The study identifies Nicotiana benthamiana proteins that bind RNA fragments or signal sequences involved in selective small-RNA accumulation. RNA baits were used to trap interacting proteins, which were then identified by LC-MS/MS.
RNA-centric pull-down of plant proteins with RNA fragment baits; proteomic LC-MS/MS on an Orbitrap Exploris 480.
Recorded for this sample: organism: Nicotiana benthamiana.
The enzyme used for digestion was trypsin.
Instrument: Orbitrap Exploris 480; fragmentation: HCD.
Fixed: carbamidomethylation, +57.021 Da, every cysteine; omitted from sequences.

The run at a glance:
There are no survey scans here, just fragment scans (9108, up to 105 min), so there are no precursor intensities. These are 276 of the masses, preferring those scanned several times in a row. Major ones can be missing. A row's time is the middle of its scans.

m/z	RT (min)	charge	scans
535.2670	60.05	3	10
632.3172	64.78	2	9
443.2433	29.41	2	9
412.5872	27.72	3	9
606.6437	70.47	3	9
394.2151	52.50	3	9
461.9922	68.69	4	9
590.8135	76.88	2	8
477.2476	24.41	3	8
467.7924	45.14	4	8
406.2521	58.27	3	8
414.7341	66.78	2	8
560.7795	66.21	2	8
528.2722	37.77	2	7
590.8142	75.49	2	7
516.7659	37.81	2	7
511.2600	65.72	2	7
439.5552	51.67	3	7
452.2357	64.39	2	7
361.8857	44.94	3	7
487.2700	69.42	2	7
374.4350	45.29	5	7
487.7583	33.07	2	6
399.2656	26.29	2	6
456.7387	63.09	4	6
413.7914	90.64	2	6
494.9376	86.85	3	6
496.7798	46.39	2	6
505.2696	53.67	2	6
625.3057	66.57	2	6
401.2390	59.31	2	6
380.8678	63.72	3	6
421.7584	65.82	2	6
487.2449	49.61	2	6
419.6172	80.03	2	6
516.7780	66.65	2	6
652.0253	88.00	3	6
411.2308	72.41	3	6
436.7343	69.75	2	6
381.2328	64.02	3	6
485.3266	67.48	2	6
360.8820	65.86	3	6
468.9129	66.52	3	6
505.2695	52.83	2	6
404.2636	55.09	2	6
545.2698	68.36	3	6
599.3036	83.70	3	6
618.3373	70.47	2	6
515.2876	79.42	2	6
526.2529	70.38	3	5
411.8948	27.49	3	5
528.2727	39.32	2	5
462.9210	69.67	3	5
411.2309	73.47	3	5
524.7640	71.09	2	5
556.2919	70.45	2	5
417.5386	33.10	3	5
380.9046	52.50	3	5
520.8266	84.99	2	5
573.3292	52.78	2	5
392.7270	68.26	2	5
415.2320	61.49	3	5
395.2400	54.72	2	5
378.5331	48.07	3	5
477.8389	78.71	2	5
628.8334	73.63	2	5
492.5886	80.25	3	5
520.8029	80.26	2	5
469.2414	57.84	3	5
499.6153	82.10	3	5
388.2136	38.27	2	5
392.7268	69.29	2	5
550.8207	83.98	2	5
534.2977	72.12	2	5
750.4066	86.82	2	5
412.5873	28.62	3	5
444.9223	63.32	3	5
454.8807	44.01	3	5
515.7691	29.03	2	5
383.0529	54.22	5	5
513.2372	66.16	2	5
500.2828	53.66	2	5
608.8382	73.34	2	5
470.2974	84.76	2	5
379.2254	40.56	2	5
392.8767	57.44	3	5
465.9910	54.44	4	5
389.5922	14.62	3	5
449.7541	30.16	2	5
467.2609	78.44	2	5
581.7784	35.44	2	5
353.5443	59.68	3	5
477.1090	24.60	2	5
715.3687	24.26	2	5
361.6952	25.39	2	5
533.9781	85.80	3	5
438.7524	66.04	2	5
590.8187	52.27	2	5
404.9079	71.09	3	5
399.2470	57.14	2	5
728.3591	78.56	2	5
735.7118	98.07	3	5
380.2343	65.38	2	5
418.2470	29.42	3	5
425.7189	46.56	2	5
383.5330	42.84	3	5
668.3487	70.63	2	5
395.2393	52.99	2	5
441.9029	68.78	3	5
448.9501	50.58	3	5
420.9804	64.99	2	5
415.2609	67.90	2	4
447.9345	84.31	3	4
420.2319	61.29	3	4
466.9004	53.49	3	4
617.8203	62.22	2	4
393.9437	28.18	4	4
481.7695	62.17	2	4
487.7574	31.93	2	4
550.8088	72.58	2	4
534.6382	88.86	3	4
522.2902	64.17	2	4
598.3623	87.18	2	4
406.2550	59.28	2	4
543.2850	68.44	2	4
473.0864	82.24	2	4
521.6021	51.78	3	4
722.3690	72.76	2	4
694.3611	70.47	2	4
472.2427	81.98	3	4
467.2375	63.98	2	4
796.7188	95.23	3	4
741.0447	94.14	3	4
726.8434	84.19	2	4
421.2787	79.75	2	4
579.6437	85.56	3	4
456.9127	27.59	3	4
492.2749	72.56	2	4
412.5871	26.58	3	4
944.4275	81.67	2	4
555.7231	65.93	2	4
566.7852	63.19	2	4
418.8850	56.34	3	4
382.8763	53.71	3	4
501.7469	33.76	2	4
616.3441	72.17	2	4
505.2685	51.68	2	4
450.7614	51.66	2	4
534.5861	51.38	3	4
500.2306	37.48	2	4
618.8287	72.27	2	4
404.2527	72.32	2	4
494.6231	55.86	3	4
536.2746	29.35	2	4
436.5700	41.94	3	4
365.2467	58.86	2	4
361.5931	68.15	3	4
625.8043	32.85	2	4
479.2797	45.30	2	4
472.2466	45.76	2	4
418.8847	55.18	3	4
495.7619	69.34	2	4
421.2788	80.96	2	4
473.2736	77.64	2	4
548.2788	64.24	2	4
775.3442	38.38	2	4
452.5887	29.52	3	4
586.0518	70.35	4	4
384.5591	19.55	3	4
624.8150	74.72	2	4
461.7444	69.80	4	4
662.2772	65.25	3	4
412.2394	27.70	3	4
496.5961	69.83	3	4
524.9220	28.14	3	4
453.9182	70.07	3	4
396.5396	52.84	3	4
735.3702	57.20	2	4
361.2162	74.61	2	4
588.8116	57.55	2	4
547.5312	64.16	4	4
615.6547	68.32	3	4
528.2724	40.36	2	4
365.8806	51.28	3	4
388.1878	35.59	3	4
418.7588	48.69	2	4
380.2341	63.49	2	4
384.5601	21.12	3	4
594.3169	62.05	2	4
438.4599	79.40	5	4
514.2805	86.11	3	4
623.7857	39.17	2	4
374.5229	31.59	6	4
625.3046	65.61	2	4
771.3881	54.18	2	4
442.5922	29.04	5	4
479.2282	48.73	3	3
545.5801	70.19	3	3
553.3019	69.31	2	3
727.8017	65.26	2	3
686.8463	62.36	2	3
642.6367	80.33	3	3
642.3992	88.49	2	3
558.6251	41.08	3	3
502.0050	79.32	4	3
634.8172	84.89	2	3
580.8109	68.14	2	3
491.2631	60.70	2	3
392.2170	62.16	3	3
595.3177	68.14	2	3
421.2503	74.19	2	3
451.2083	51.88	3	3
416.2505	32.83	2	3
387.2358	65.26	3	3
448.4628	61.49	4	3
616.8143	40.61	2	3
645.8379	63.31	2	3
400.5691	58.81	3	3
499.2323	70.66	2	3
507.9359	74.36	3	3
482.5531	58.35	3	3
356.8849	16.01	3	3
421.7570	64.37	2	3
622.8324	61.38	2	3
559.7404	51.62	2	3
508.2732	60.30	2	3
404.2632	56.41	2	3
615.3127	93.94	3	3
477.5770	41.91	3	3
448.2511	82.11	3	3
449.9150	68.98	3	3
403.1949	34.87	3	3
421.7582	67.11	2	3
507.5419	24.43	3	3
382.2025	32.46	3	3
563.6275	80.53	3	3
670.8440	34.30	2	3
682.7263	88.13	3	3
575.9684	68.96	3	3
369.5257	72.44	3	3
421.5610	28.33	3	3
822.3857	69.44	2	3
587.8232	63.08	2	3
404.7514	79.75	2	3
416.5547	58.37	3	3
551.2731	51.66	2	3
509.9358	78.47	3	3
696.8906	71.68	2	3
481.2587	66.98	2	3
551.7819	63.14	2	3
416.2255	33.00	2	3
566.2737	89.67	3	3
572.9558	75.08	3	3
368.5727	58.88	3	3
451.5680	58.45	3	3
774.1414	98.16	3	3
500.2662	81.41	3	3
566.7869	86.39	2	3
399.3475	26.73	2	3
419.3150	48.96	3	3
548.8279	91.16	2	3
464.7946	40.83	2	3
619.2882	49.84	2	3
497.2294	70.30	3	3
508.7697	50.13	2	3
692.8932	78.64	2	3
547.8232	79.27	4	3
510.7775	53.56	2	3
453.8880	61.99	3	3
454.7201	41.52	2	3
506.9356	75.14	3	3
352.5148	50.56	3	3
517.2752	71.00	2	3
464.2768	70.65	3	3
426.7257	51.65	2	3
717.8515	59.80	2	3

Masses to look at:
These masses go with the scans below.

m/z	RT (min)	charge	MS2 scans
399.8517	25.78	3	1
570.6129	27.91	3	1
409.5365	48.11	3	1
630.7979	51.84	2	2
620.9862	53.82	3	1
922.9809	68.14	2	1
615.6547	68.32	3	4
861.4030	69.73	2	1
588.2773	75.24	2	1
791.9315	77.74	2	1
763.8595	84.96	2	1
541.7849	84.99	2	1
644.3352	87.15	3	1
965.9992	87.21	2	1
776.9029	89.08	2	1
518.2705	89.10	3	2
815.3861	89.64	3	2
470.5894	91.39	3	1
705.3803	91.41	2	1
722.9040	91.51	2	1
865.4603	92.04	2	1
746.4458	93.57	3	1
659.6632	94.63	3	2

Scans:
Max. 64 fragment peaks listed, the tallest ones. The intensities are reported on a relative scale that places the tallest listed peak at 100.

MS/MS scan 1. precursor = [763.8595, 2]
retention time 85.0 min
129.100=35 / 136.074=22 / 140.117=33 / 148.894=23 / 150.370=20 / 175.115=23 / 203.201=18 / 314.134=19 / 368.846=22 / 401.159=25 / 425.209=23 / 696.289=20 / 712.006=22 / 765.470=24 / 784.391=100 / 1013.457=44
Ranked matches:
1. DDIGINDPYVSYR | 0.90
Ion assignments: 425.209 (y3) | 784.391 (y6) | 1013.457 (y8) | 136.074 (immonium Y)

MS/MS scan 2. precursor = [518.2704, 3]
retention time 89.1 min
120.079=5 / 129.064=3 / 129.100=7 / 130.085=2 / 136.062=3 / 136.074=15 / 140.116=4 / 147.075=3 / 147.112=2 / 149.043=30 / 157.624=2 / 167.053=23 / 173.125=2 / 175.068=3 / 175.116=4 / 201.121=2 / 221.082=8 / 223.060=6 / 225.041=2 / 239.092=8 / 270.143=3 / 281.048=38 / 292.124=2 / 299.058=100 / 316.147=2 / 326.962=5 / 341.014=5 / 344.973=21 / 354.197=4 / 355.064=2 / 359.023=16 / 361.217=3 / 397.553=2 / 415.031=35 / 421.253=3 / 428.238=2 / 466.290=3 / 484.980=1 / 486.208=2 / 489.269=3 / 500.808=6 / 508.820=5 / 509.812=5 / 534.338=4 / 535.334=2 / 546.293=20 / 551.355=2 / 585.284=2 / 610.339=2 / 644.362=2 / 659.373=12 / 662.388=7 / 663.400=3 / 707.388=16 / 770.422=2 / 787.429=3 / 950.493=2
Ranked matches:
1. SSLSEVYQIGQSVR | 0.99
Ion assignments: 175.116 (y1) | 361.217 (y3) | 489.269 (y4) | 546.293 (y5) | 659.373 (y6) | 787.429 (y7) | 950.493 (y8) | 175.068 (b2) | 270.143 (b3-H2O) | 486.208 (b5-H2O) | 585.284 (b6-H2O) | 147.075 (a2) | 136.074 (immonium Y)

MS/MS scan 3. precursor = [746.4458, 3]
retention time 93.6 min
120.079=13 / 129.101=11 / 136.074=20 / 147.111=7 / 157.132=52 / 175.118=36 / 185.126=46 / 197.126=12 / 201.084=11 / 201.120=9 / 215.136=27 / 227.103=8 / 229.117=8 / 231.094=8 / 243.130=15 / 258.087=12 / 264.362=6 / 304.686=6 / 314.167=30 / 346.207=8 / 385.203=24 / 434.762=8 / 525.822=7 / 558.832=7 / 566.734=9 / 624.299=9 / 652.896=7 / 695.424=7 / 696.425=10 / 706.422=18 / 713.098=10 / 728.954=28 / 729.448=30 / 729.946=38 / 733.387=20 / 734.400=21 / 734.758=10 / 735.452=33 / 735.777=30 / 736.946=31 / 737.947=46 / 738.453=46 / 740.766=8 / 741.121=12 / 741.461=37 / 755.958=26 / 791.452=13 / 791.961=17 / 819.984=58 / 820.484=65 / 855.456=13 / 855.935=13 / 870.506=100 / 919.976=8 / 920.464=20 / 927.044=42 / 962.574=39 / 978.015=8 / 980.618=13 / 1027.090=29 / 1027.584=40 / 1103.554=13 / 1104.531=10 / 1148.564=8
Ranked matches:
1. ALEALTGAVFQRPPLISAVKR | 0.90
Ion assignments: 175.118 (y1) | 980.618 (y9) | 706.422 (y12++) | 755.958 (y13++) | 819.984 (y15++) | 870.506 (y16++) | 927.044 (y17++) | 962.574 (y18++) | 1027.090 (y19++) | 185.126 (b2) | 314.167 (b3) | 385.203 (b4) | 157.132 (a2) | 740.766 (precursor-NH3+++) | 120.079 (immonium F) | 820.484 (y15++ 13C) | 1027.584 (y19++ 13C)

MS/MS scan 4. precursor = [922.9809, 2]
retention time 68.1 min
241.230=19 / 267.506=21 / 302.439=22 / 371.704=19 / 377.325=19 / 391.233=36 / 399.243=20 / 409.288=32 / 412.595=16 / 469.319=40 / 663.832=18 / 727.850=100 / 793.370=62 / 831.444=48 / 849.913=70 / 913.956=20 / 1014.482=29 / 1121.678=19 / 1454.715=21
Ranked matches:
1. KRNPPTHPSYFEMIK | 0.90
Ion assignments: 391.233 (y3) | 1014.482 (y8) | 399.243 (b3) | 831.444 (b7) | 1454.715 (b12) | 727.850 (b12++) | 793.370 (b13++) | 849.913 (b14++) | 913.956 (precursor-H2O++)

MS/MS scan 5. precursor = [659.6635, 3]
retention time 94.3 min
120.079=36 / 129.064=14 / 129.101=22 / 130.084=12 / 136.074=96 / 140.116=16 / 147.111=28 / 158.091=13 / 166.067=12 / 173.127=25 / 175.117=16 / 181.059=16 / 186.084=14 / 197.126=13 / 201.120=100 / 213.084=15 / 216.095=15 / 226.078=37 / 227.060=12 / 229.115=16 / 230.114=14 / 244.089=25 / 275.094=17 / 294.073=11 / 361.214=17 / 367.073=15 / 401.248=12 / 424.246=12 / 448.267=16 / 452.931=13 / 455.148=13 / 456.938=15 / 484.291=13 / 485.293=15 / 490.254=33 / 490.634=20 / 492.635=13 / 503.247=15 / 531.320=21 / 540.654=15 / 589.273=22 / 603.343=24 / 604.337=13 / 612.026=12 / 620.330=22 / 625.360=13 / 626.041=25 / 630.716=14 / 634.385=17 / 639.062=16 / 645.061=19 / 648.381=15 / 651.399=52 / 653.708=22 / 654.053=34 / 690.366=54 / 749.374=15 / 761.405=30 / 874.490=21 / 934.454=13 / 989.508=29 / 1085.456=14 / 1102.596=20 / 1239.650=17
Ranked matches:
1. ENYTVMHLDLASLESVR | 0.99
Ion assignments: 175.117 (y1) | 361.214 (y3) | 490.254 (y4) | 603.343 (y5) | 690.366 (y6) | 761.405 (y7) | 874.490 (y8) | 989.508 (y9) | 1102.596 (y10) | 1239.650 (y11) | 620.330 (y11++) | 244.089 (b2) | 158.091 (y1-NH3) | 226.078 (b2-H2O) | 227.060 (b2-NH3) | 1085.456 (b9-H2O) | 216.095 (a2) | 136.074 (immonium Y)

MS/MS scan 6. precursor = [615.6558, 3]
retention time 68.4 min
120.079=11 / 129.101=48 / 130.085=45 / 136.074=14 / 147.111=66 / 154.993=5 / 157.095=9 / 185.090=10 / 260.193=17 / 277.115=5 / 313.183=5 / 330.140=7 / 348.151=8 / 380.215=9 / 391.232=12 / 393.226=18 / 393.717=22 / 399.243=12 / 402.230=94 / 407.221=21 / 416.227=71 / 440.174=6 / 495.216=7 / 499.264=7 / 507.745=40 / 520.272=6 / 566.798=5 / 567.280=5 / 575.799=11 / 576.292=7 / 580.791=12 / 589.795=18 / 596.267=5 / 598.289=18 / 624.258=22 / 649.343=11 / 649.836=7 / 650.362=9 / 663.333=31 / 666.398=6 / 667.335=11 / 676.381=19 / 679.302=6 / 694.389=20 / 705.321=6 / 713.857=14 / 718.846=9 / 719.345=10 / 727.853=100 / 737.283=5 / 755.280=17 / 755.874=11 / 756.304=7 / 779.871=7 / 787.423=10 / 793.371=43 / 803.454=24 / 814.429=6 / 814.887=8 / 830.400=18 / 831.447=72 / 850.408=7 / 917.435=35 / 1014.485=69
Same neutral mass as scan 4, in a different charge state and at about the same time. Recurring here: that scan's b3, b7, b12++, b13++, y3 and y8.
Ranked matches:
1. KRNPPTHPSYFEMIK | 0.99
Ion assignments: 147.111 (y1) | 260.193 (y2) | 391.232 (y3) | 520.272 (y4) | 667.335 (y5) | 830.400 (y6) | 917.435 (y7) | 1014.485 (y8) | 507.745 (y8++) | 399.243 (b3) | 694.389 (b6) | 831.447 (b7) | 416.227 (b7++) | 589.795 (b10++) | 663.333 (b11++) | 727.853 (b12++) | 793.371 (b13++) | 129.101 (y1-H2O) | 130.085 (y1-NH3) | 850.408 (y14-NH3++) | 676.381 (b6-H2O) | 814.429 (b7-NH3) | 407.221 (b7-H2O++) | 499.264 (b9-H2O++) | 580.791 (b10-H2O++) | 718.846 (b12-H2O++) | 719.345 (b12-NH3++) | 666.398 (a6) | 803.454 (a7) | 157.095 (internal PS-CO) | 185.090 (internal PS) | 277.115 (internal FE) | 330.140 (internal PSY-H2O) | 348.151 (internal PSY) | 440.174 (internal YFE) | 495.216 (internal PSYF) | 624.258 (internal PSYFE) | 120.079 (immonium F) | 136.074 (immonium Y)

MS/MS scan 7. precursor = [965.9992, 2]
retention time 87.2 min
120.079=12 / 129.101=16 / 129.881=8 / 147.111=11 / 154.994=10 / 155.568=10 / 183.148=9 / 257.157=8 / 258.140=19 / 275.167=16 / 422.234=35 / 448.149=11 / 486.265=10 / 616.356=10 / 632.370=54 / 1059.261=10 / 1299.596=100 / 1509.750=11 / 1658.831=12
Ranked matches:
1. VADINLRGESEDPLFQK | 0.90
Ion assignments: 147.111 (y1) | 275.167 (y2) | 422.234 (y3) | 632.370 (y5) | 1299.596 (b12) | 1509.750 (b14) | 129.101 (y1-H2O) | 257.157 (y2-H2O) | 258.140 (a3) | 486.265 (internal PLFQ) | 120.079 (immonium F)

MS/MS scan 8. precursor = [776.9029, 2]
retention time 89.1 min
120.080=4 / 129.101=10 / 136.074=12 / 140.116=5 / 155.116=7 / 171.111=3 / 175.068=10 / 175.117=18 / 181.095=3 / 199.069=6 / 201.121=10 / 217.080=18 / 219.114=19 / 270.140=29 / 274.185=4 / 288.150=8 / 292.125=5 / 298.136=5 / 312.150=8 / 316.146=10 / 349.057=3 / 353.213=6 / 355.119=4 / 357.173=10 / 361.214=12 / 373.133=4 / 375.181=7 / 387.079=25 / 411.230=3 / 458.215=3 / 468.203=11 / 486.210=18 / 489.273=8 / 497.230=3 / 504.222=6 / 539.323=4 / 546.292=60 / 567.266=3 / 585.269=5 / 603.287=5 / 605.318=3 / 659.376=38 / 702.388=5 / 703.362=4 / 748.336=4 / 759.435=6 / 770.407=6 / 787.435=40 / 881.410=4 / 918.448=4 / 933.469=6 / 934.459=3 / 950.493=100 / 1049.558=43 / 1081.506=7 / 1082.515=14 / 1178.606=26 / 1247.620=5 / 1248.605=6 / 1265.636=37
Same neutral mass as scan 2, at another charge and at about the same time. Recurring here: scan 2's b2, y1, y3, y4, y5, y6, y7 and y8.
Ranked matches:
1. SSLSEVYQIGQSVR | 0.99
Ion assignments: 175.117 (y1) | 274.185 (y2) | 361.214 (y3) | 489.273 (y4) | 546.292 (y5) | 659.376 (y6) | 787.435 (y7) | 950.493 (y8) | 1049.558 (y9) | 1178.606 (y10) | 1265.636 (y11) | 175.068 (b2) | 288.150 (b3) | 375.181 (b4) | 504.222 (b5) | 603.287 (b6) | 770.407 (y7-NH3) | 933.469 (y8-NH3) | 1247.620 (y11-H2O) | 1248.605 (y11-NH3) | 270.140 (b3-H2O) | 357.173 (b4-H2O) | 486.210 (b5-H2O) | 585.269 (b6-H2O) | 748.336 (b7-H2O) | 171.111 (internal IG) | 199.069 (internal SE-H2O) | 201.121 (internal SL) | 217.080 (internal SE) | 292.125 (internal YQ) | 298.136 (internal SEV-H2O) | 316.146 (internal SEV) | 136.074 (immonium Y)

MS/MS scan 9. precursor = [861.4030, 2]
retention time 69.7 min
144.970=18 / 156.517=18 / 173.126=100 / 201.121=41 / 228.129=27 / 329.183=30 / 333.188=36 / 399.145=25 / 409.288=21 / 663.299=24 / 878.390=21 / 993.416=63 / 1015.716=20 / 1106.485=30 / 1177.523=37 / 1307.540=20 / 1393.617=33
Ranked matches:
1. TVQSEALDQSSQDWK | 0.90
Ion assignments: 333.188 (y2) | 663.299 (y5) | 878.390 (y7) | 993.416 (y8) | 1393.617 (y12) | 201.121 (b2) | 173.126 (a2)

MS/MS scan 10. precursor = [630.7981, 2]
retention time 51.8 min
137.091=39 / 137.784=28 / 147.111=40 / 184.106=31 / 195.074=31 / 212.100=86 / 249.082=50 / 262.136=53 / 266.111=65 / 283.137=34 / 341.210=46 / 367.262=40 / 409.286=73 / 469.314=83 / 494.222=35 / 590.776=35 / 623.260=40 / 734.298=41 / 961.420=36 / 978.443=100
Ranked matches:
1. NPANLQETMDK | 0.99
Ion assignments: 147.111 (y1) | 262.136 (y2) | 494.222 (y4) | 623.260 (y5) | 978.443 (y8) | 212.100 (b2) | 283.137 (b3) | 734.298 (y6-NH3) | 961.420 (y8-NH3) | 195.074 (b2-NH3) | 266.111 (b3-NH3) | 184.106 (a2)

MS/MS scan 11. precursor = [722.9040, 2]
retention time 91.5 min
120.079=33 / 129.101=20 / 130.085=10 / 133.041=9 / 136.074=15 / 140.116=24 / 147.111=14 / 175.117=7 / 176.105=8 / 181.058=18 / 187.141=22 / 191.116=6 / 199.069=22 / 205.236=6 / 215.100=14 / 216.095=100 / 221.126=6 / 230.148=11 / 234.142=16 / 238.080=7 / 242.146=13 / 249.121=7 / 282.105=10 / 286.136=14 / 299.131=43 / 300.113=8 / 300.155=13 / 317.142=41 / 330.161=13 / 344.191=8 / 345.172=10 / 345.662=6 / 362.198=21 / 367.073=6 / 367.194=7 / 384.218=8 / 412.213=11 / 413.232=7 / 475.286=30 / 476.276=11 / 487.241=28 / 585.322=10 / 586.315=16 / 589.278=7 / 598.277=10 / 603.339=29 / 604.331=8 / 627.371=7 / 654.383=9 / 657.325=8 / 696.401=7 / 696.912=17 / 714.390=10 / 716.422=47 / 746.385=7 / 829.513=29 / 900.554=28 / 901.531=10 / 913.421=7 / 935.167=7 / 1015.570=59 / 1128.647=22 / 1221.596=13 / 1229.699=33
Ranked matches:
1. SQTIDAILQLQSK | 0.99
Ion assignments: 147.111 (y1) | 234.142 (y2) | 362.198 (y3) | 475.286 (y4) | 603.339 (y5) | 716.422 (y6) | 829.513 (y7) | 900.554 (y8) | 1015.570 (y9) | 1128.647 (y10) | 1229.699 (y11) | 216.095 (b2) | 317.142 (b3) | 129.101 (y1-H2O) | 130.085 (y1-NH3) | 344.191 (y3-H2O) | 345.172 (y3-NH3) | 585.322 (y5-H2O) | 586.315 (y5-NH3) | 199.069 (b2-NH3) | 299.131 (b3-H2O) | 300.113 (b3-NH3) | 412.213 (b4-H2O) | 598.277 (b6-H2O) | 714.390 (precursor-NH3++) | 242.146 (internal LQ) | 300.155 (internal IDA) | 330.161 (internal TID) | 413.232 (internal IDAI)

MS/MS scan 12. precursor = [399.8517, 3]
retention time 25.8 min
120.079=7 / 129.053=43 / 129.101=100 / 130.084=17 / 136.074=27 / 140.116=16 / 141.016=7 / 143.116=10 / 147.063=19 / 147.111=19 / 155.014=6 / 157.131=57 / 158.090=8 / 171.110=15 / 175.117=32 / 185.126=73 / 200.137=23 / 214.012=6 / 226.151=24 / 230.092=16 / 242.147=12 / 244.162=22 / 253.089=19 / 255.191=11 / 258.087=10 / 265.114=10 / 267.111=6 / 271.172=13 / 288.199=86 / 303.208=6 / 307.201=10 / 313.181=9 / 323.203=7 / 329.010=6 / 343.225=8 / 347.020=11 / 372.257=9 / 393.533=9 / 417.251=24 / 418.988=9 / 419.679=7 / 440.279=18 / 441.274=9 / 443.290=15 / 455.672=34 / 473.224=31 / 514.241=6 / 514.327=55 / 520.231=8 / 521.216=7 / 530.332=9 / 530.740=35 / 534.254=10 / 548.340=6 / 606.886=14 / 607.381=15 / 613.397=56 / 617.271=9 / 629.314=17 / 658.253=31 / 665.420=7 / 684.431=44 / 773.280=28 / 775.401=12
Ranked matches:
1. HDCRPEDLR | 0.98
Ion assignments: 175.117 (y1) | 288.199 (y2) | 629.314 (y5) | 473.224 (y7++) | 530.740 (y8++) | 253.089 (b2) | 455.672 (b7++) | 158.090 (y1-NH3) | 271.172 (y2-NH3)

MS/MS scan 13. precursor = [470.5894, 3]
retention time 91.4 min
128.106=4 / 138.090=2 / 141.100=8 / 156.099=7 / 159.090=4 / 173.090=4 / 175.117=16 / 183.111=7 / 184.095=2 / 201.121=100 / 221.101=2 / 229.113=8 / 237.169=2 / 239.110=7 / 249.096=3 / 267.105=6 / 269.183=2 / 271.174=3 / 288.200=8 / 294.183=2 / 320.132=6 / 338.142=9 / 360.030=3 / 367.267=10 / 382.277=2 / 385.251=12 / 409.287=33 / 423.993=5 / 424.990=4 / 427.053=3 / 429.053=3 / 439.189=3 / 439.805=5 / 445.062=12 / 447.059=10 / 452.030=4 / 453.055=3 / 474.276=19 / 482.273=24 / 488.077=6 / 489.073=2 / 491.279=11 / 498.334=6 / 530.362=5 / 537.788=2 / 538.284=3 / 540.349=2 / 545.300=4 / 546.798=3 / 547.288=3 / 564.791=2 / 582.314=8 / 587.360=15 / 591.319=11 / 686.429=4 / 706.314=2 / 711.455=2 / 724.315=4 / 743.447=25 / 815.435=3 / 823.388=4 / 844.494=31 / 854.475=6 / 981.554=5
Ranked matches:
1. DLAEHTGVLWLR | 0.99
Ion assignments: 175.117 (y1) | 288.200 (y2) | 474.276 (y3) | 587.360 (y4) | 294.183 (y4++) | 686.429 (y5) | 743.447 (y6) | 844.494 (y7) | 981.554 (y8) | 491.279 (y8++) | 591.319 (y10++) | 229.113 (b2) | 724.315 (b7) | 823.388 (b8) | 271.174 (y2-NH3) | 482.273 (y8-H2O++) | 546.798 (y9-H2O++) | 547.288 (y9-NH3++) | 582.314 (y10-H2O++) | 706.314 (b7-H2O) | 201.121 (a2) | 221.101 (internal HT-H2O) | 239.110 (internal HT) | 249.096 (internal EH-H2O) | 267.105 (internal EH) | 320.132 (internal AEH-H2O) | 338.142 (internal AEH) | 439.189 (internal AEHT) | 159.090 (immonium W)

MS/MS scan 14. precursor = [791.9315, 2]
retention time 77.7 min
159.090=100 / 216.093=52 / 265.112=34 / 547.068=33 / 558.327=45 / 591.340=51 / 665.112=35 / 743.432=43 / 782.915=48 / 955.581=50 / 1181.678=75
Ranked matches:
1. QSWPELVGKPAATAK | 0.90
Ion assignments: 743.432 (y8) | 955.581 (y10) | 1181.678 (y12) | 591.340 (y12++) | 216.093 (b2) | 782.915 (precursor-H2O++) | 159.090 (immonium W)

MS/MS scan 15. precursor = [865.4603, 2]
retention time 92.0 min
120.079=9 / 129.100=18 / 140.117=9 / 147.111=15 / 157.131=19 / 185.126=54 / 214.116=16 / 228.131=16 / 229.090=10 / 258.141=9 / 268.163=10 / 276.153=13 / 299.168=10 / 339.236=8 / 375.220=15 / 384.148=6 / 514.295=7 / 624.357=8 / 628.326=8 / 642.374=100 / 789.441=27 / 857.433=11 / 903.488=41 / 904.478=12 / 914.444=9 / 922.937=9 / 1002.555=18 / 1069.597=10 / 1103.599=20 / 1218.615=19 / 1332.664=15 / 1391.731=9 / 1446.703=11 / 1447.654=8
Ranked matches:
1. LAVNNDTVNFPGLVEK | 0.99
Ion assignments: 147.111 (y1) | 276.153 (y2) | 375.220 (y3) | 642.374 (y6) | 789.441 (y7) | 903.488 (y8) | 1002.555 (y9) | 1103.599 (y10) | 1218.615 (y11) | 1332.664 (y12) | 1446.703 (y13) | 185.126 (b2) | 129.100 (y1-H2O) | 258.141 (y2-H2O) | 624.357 (y6-H2O) | 157.131 (a2) | 214.116 (internal VN) | 229.090 (internal NN) | 268.163 (internal PGL) | 120.079 (immonium F)

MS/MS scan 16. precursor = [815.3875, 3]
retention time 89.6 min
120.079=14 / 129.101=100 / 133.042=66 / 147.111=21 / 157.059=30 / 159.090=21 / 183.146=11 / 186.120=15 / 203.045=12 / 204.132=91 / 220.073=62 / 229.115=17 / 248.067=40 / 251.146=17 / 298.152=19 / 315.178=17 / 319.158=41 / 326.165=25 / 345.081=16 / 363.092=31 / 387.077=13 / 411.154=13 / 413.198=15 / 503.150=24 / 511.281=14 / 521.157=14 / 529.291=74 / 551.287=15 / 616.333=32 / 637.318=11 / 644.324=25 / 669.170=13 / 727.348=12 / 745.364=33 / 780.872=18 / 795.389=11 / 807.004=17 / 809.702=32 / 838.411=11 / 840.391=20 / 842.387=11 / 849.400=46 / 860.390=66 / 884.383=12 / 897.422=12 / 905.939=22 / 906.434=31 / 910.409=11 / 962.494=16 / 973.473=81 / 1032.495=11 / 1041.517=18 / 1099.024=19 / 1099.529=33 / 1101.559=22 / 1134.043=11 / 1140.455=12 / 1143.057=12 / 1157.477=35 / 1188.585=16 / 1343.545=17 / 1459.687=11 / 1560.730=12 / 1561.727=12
Ranked matches:
1. CSDGTILHTGDWKIDESPLDGK | 0.99
Ion assignments: 147.111 (y1) | 204.132 (y2) | 319.158 (y3) | 529.291 (y5) | 745.364 (y7) | 860.390 (y8) | 973.473 (y9) | 1101.559 (y10) | 551.287 (y10++) | 644.324 (y11++) | 1459.687 (y13) | 1560.730 (y14) | 780.872 (y14++) | 849.400 (y15++) | 905.939 (y16++) | 1041.517 (y19++) | 1099.024 (y20++) | 248.067 (b2) | 363.092 (b3) | 521.157 (b5) | 884.383 (b8) | 1157.477 (b11) | 1343.545 (b12) | 129.101 (y1-H2O) | 186.120 (y2-H2O) | 511.281 (y5-H2O) | 727.348 (y7-H2O) | 842.387 (y8-H2O) | 840.391 (y15-H2O++) | 897.422 (y16-NH3++) | 345.081 (b3-H2O) | 503.150 (b5-H2O) | 133.042 (a1) | 220.073 (a2) | 809.702 (precursor-NH3+++) | 229.115 (internal ID) | 251.146 (internal LH) | 315.178 (internal WK) | 326.165 (internal PLD) | 411.154 (internal HTGD) | 413.198 (internal SPLD) | 159.090 (immonium W) | 906.434 (y16++ 13C) | 1099.529 (y20++ 13C) | 1561.727 (y14 13C)

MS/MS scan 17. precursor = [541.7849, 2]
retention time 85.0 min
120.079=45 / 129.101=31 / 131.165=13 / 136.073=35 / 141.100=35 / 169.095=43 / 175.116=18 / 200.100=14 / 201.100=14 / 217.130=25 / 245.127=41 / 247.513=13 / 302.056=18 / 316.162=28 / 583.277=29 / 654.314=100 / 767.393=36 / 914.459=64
Ranked matches:
1. APFIASFSSR | 0.99
Ion assignments: 175.116 (y1) | 583.277 (y5) | 654.314 (y6) | 767.393 (y7) | 914.459 (y8) | 169.095 (b2) | 316.162 (b3) | 141.100 (a2) | 217.130 (internal PF-CO) | 245.127 (internal PF) | 120.079 (immonium F)

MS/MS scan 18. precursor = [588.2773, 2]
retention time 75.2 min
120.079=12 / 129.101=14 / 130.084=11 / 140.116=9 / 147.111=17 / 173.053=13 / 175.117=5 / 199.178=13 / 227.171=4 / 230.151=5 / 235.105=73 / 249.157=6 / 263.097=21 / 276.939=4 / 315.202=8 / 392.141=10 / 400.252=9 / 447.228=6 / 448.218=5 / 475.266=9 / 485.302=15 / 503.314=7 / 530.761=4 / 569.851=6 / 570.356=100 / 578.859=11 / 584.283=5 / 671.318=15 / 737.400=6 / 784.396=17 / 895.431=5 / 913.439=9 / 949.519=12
Ranked matches:
1. DFELSHNWK | 0.99
Ion assignments: 147.111 (y1) | 447.228 (y3) | 584.283 (y4) | 671.318 (y5) | 784.396 (y6) | 913.439 (y7) | 530.761 (y8++) | 263.097 (b2) | 392.141 (b3) | 129.101 (y1-H2O) | 130.084 (y1-NH3) | 895.431 (y7-H2O) | 448.218 (y7-H2O++) | 235.105 (a2) | 120.079 (immonium F)

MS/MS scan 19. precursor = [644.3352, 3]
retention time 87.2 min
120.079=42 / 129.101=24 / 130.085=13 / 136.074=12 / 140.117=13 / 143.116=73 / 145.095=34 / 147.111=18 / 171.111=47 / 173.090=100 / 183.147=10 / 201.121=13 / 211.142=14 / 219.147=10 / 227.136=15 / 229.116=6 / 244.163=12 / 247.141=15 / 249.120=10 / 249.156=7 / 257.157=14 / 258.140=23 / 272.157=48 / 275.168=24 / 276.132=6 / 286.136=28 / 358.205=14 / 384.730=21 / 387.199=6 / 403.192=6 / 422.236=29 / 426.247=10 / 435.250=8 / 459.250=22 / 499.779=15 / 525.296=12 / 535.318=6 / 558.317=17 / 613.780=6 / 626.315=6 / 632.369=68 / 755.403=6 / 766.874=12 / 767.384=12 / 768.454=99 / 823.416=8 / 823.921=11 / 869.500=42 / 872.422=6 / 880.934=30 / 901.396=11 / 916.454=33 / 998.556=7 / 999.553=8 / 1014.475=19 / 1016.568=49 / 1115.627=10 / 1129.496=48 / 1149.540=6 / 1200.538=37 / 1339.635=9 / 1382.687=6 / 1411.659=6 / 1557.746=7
The same neutral mass as scan 7, at another charge and at about the same time. Recurring here: that scan's y1, y2, y3 and y5.
Ranked matches:
1. VADINLRGESEDPLFQK | 0.99
Ion assignments: 147.111 (y1) | 275.168 (y2) | 422.236 (y3) | 535.318 (y4) | 632.369 (y5) | 1149.540 (y10) | 766.874 (y13++) | 823.416 (y14++) | 880.934 (y15++) | 916.454 (y16++) | 171.111 (b2) | 286.136 (b3) | 129.101 (y1-H2O) | 130.085 (y1-NH3) | 257.157 (y2-H2O) | 872.422 (y15-NH3++) | 143.116 (a2) | 258.140 (a3) | 120.079 (immonium F) | 823.921 (y14++ 13C)
Likely co-fragmented peptide: TAVFTPLVTNPK/2 at m/z 644.37, with 173.090 (b2) | 244.163 (y2) | 272.157 (b3) | 358.205 (y3) | 459.250 (y4) | 558.317 (y5) | 768.454 (y7) | 869.500 (y8) | 1016.568 (y9) | 1115.627 (y10)

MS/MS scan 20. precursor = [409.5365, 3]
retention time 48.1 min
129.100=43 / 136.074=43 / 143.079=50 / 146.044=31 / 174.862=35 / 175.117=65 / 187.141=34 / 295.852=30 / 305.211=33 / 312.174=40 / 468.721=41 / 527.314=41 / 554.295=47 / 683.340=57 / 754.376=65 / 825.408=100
Ranked matches:
1. AAMQAAEELHR | 0.99
Ion assignments: 175.117 (y1) | 312.174 (y2) | 554.295 (y4) | 683.340 (y5) | 754.376 (y6) | 825.408 (y7) | 143.079 (b2) | 468.721 (y8-NH3++)

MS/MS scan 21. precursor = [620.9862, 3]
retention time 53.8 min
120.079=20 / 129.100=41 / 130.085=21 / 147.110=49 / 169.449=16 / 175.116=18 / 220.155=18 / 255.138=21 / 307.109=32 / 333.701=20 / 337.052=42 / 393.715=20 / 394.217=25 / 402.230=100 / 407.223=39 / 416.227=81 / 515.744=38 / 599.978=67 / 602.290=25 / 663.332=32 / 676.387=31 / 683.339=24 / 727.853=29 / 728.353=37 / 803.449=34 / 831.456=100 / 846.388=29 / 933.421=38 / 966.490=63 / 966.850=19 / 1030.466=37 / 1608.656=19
Relative to scan 4, the neutral mass is about 15.99 Da heavier. Recurring here: that scan's b7 and b12++. Moved by the same mass: that scan's y8 to 1030.466.
Ranked matches:
1. KRNPPTHPSYFEM[Oxidation]IK | 0.90
Ion assignments: 147.110 (y1) | 683.339 (y5) | 846.388 (y6) | 933.421 (y7) | 1030.466 (y8) | 515.744 (y8++) | 831.456 (b7) | 416.227 (b7++) | 663.332 (b11++) | 727.853 (b12++) | 129.100 (y1-H2O) | 130.085 (y1-NH3) | 676.387 (b6-H2O) | 407.223 (b7-H2O++) | 803.449 (a7) | 120.079 (immonium F) | 728.353 (b12++ 13C)

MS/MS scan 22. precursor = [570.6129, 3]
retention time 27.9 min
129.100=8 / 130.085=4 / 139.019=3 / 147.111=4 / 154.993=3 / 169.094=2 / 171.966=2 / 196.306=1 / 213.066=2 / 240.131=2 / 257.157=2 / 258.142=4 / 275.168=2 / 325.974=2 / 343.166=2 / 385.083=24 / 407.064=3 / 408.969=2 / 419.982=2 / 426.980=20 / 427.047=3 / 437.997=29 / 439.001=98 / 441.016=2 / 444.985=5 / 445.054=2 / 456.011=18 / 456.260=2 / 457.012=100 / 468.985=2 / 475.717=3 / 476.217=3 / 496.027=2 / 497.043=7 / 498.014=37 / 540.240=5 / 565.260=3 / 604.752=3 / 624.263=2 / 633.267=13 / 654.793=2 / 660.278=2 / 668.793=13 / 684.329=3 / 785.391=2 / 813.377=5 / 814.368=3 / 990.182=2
Ranked matches:
1. RADLNNEHEEGAVQK | 0.90
Ion assignments: 147.111 (y1) | 275.168 (y2) | 343.166 (b3) | 456.260 (b4) | 684.329 (b6) | 813.377 (b7) | 475.717 (b8++) | 540.240 (b9++) | 604.752 (b10++) | 633.267 (b11++) | 668.793 (b12++) | 129.100 (y1-H2O) | 130.085 (y1-NH3) | 257.157 (y2-H2O) | 258.142 (y2-NH3) | 624.263 (b11-H2O++) | 660.278 (b12-NH3++) | 476.217 (b8++ 13C)

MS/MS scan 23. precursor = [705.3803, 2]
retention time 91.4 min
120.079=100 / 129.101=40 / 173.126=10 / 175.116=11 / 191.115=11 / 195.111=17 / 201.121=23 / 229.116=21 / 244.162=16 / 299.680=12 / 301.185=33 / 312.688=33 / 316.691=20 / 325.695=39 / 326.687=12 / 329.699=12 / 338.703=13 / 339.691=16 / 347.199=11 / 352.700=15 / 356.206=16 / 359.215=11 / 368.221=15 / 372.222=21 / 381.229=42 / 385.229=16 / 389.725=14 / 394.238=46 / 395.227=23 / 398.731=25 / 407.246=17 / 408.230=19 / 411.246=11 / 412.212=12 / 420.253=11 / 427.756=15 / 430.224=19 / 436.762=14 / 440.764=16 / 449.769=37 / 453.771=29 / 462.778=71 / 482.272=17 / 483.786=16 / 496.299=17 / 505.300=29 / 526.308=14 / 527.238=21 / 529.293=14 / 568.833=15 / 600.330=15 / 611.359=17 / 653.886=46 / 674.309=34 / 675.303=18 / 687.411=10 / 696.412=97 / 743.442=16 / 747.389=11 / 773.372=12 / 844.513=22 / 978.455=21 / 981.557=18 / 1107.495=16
The same neutral mass as scan 13, at another charge and at about the same time. Shared peaks include that scan's b2, y1, y6, y7 and y8.
Ranked matches:
1. DLAEHTGVLWLR | 0.90
Ion assignments: 175.116 (y1) | 743.442 (y6) | 372.222 (y6++) | 844.513 (y7) | 981.557 (y8) | 229.116 (b2) | 482.272 (y8-H2O++) | 201.121 (a2)

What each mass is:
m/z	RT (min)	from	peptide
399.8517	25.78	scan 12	HDCRPEDLR
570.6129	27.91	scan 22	RADLNNEHEEGAVQK
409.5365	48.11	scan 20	AAMQAAEELHR
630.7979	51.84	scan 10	NPANLQETMDK
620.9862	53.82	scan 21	KRNPPTHPSYFEM[Oxidation]IK
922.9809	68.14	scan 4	KRNPPTHPSYFEMIK
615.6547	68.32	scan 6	KRNPPTHPSYFEMIK
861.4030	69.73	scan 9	TVQSEALDQSSQDWK
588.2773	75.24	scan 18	DFELSHNWK
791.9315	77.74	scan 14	QSWPELVGKPAATAK
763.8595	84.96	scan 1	DDIGINDPYVSYR
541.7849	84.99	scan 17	APFIASFSSR
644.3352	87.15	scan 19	VADINLRGESEDPLFQK
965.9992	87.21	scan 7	VADINLRGESEDPLFQK
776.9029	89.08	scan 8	SSLSEVYQIGQSVR
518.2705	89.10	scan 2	SSLSEVYQIGQSVR
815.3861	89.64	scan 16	CSDGTILHTGDWKIDESPLDGK
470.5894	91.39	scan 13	DLAEHTGVLWLR
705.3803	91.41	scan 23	DLAEHTGVLWLR
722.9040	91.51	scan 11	SQTIDAILQLQSK
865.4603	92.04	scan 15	LAVNNDTVNFPGLVEK
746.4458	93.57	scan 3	ALEALTGAVFQRPPLISAVKR
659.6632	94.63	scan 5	ENYTVMHLDLASLESVR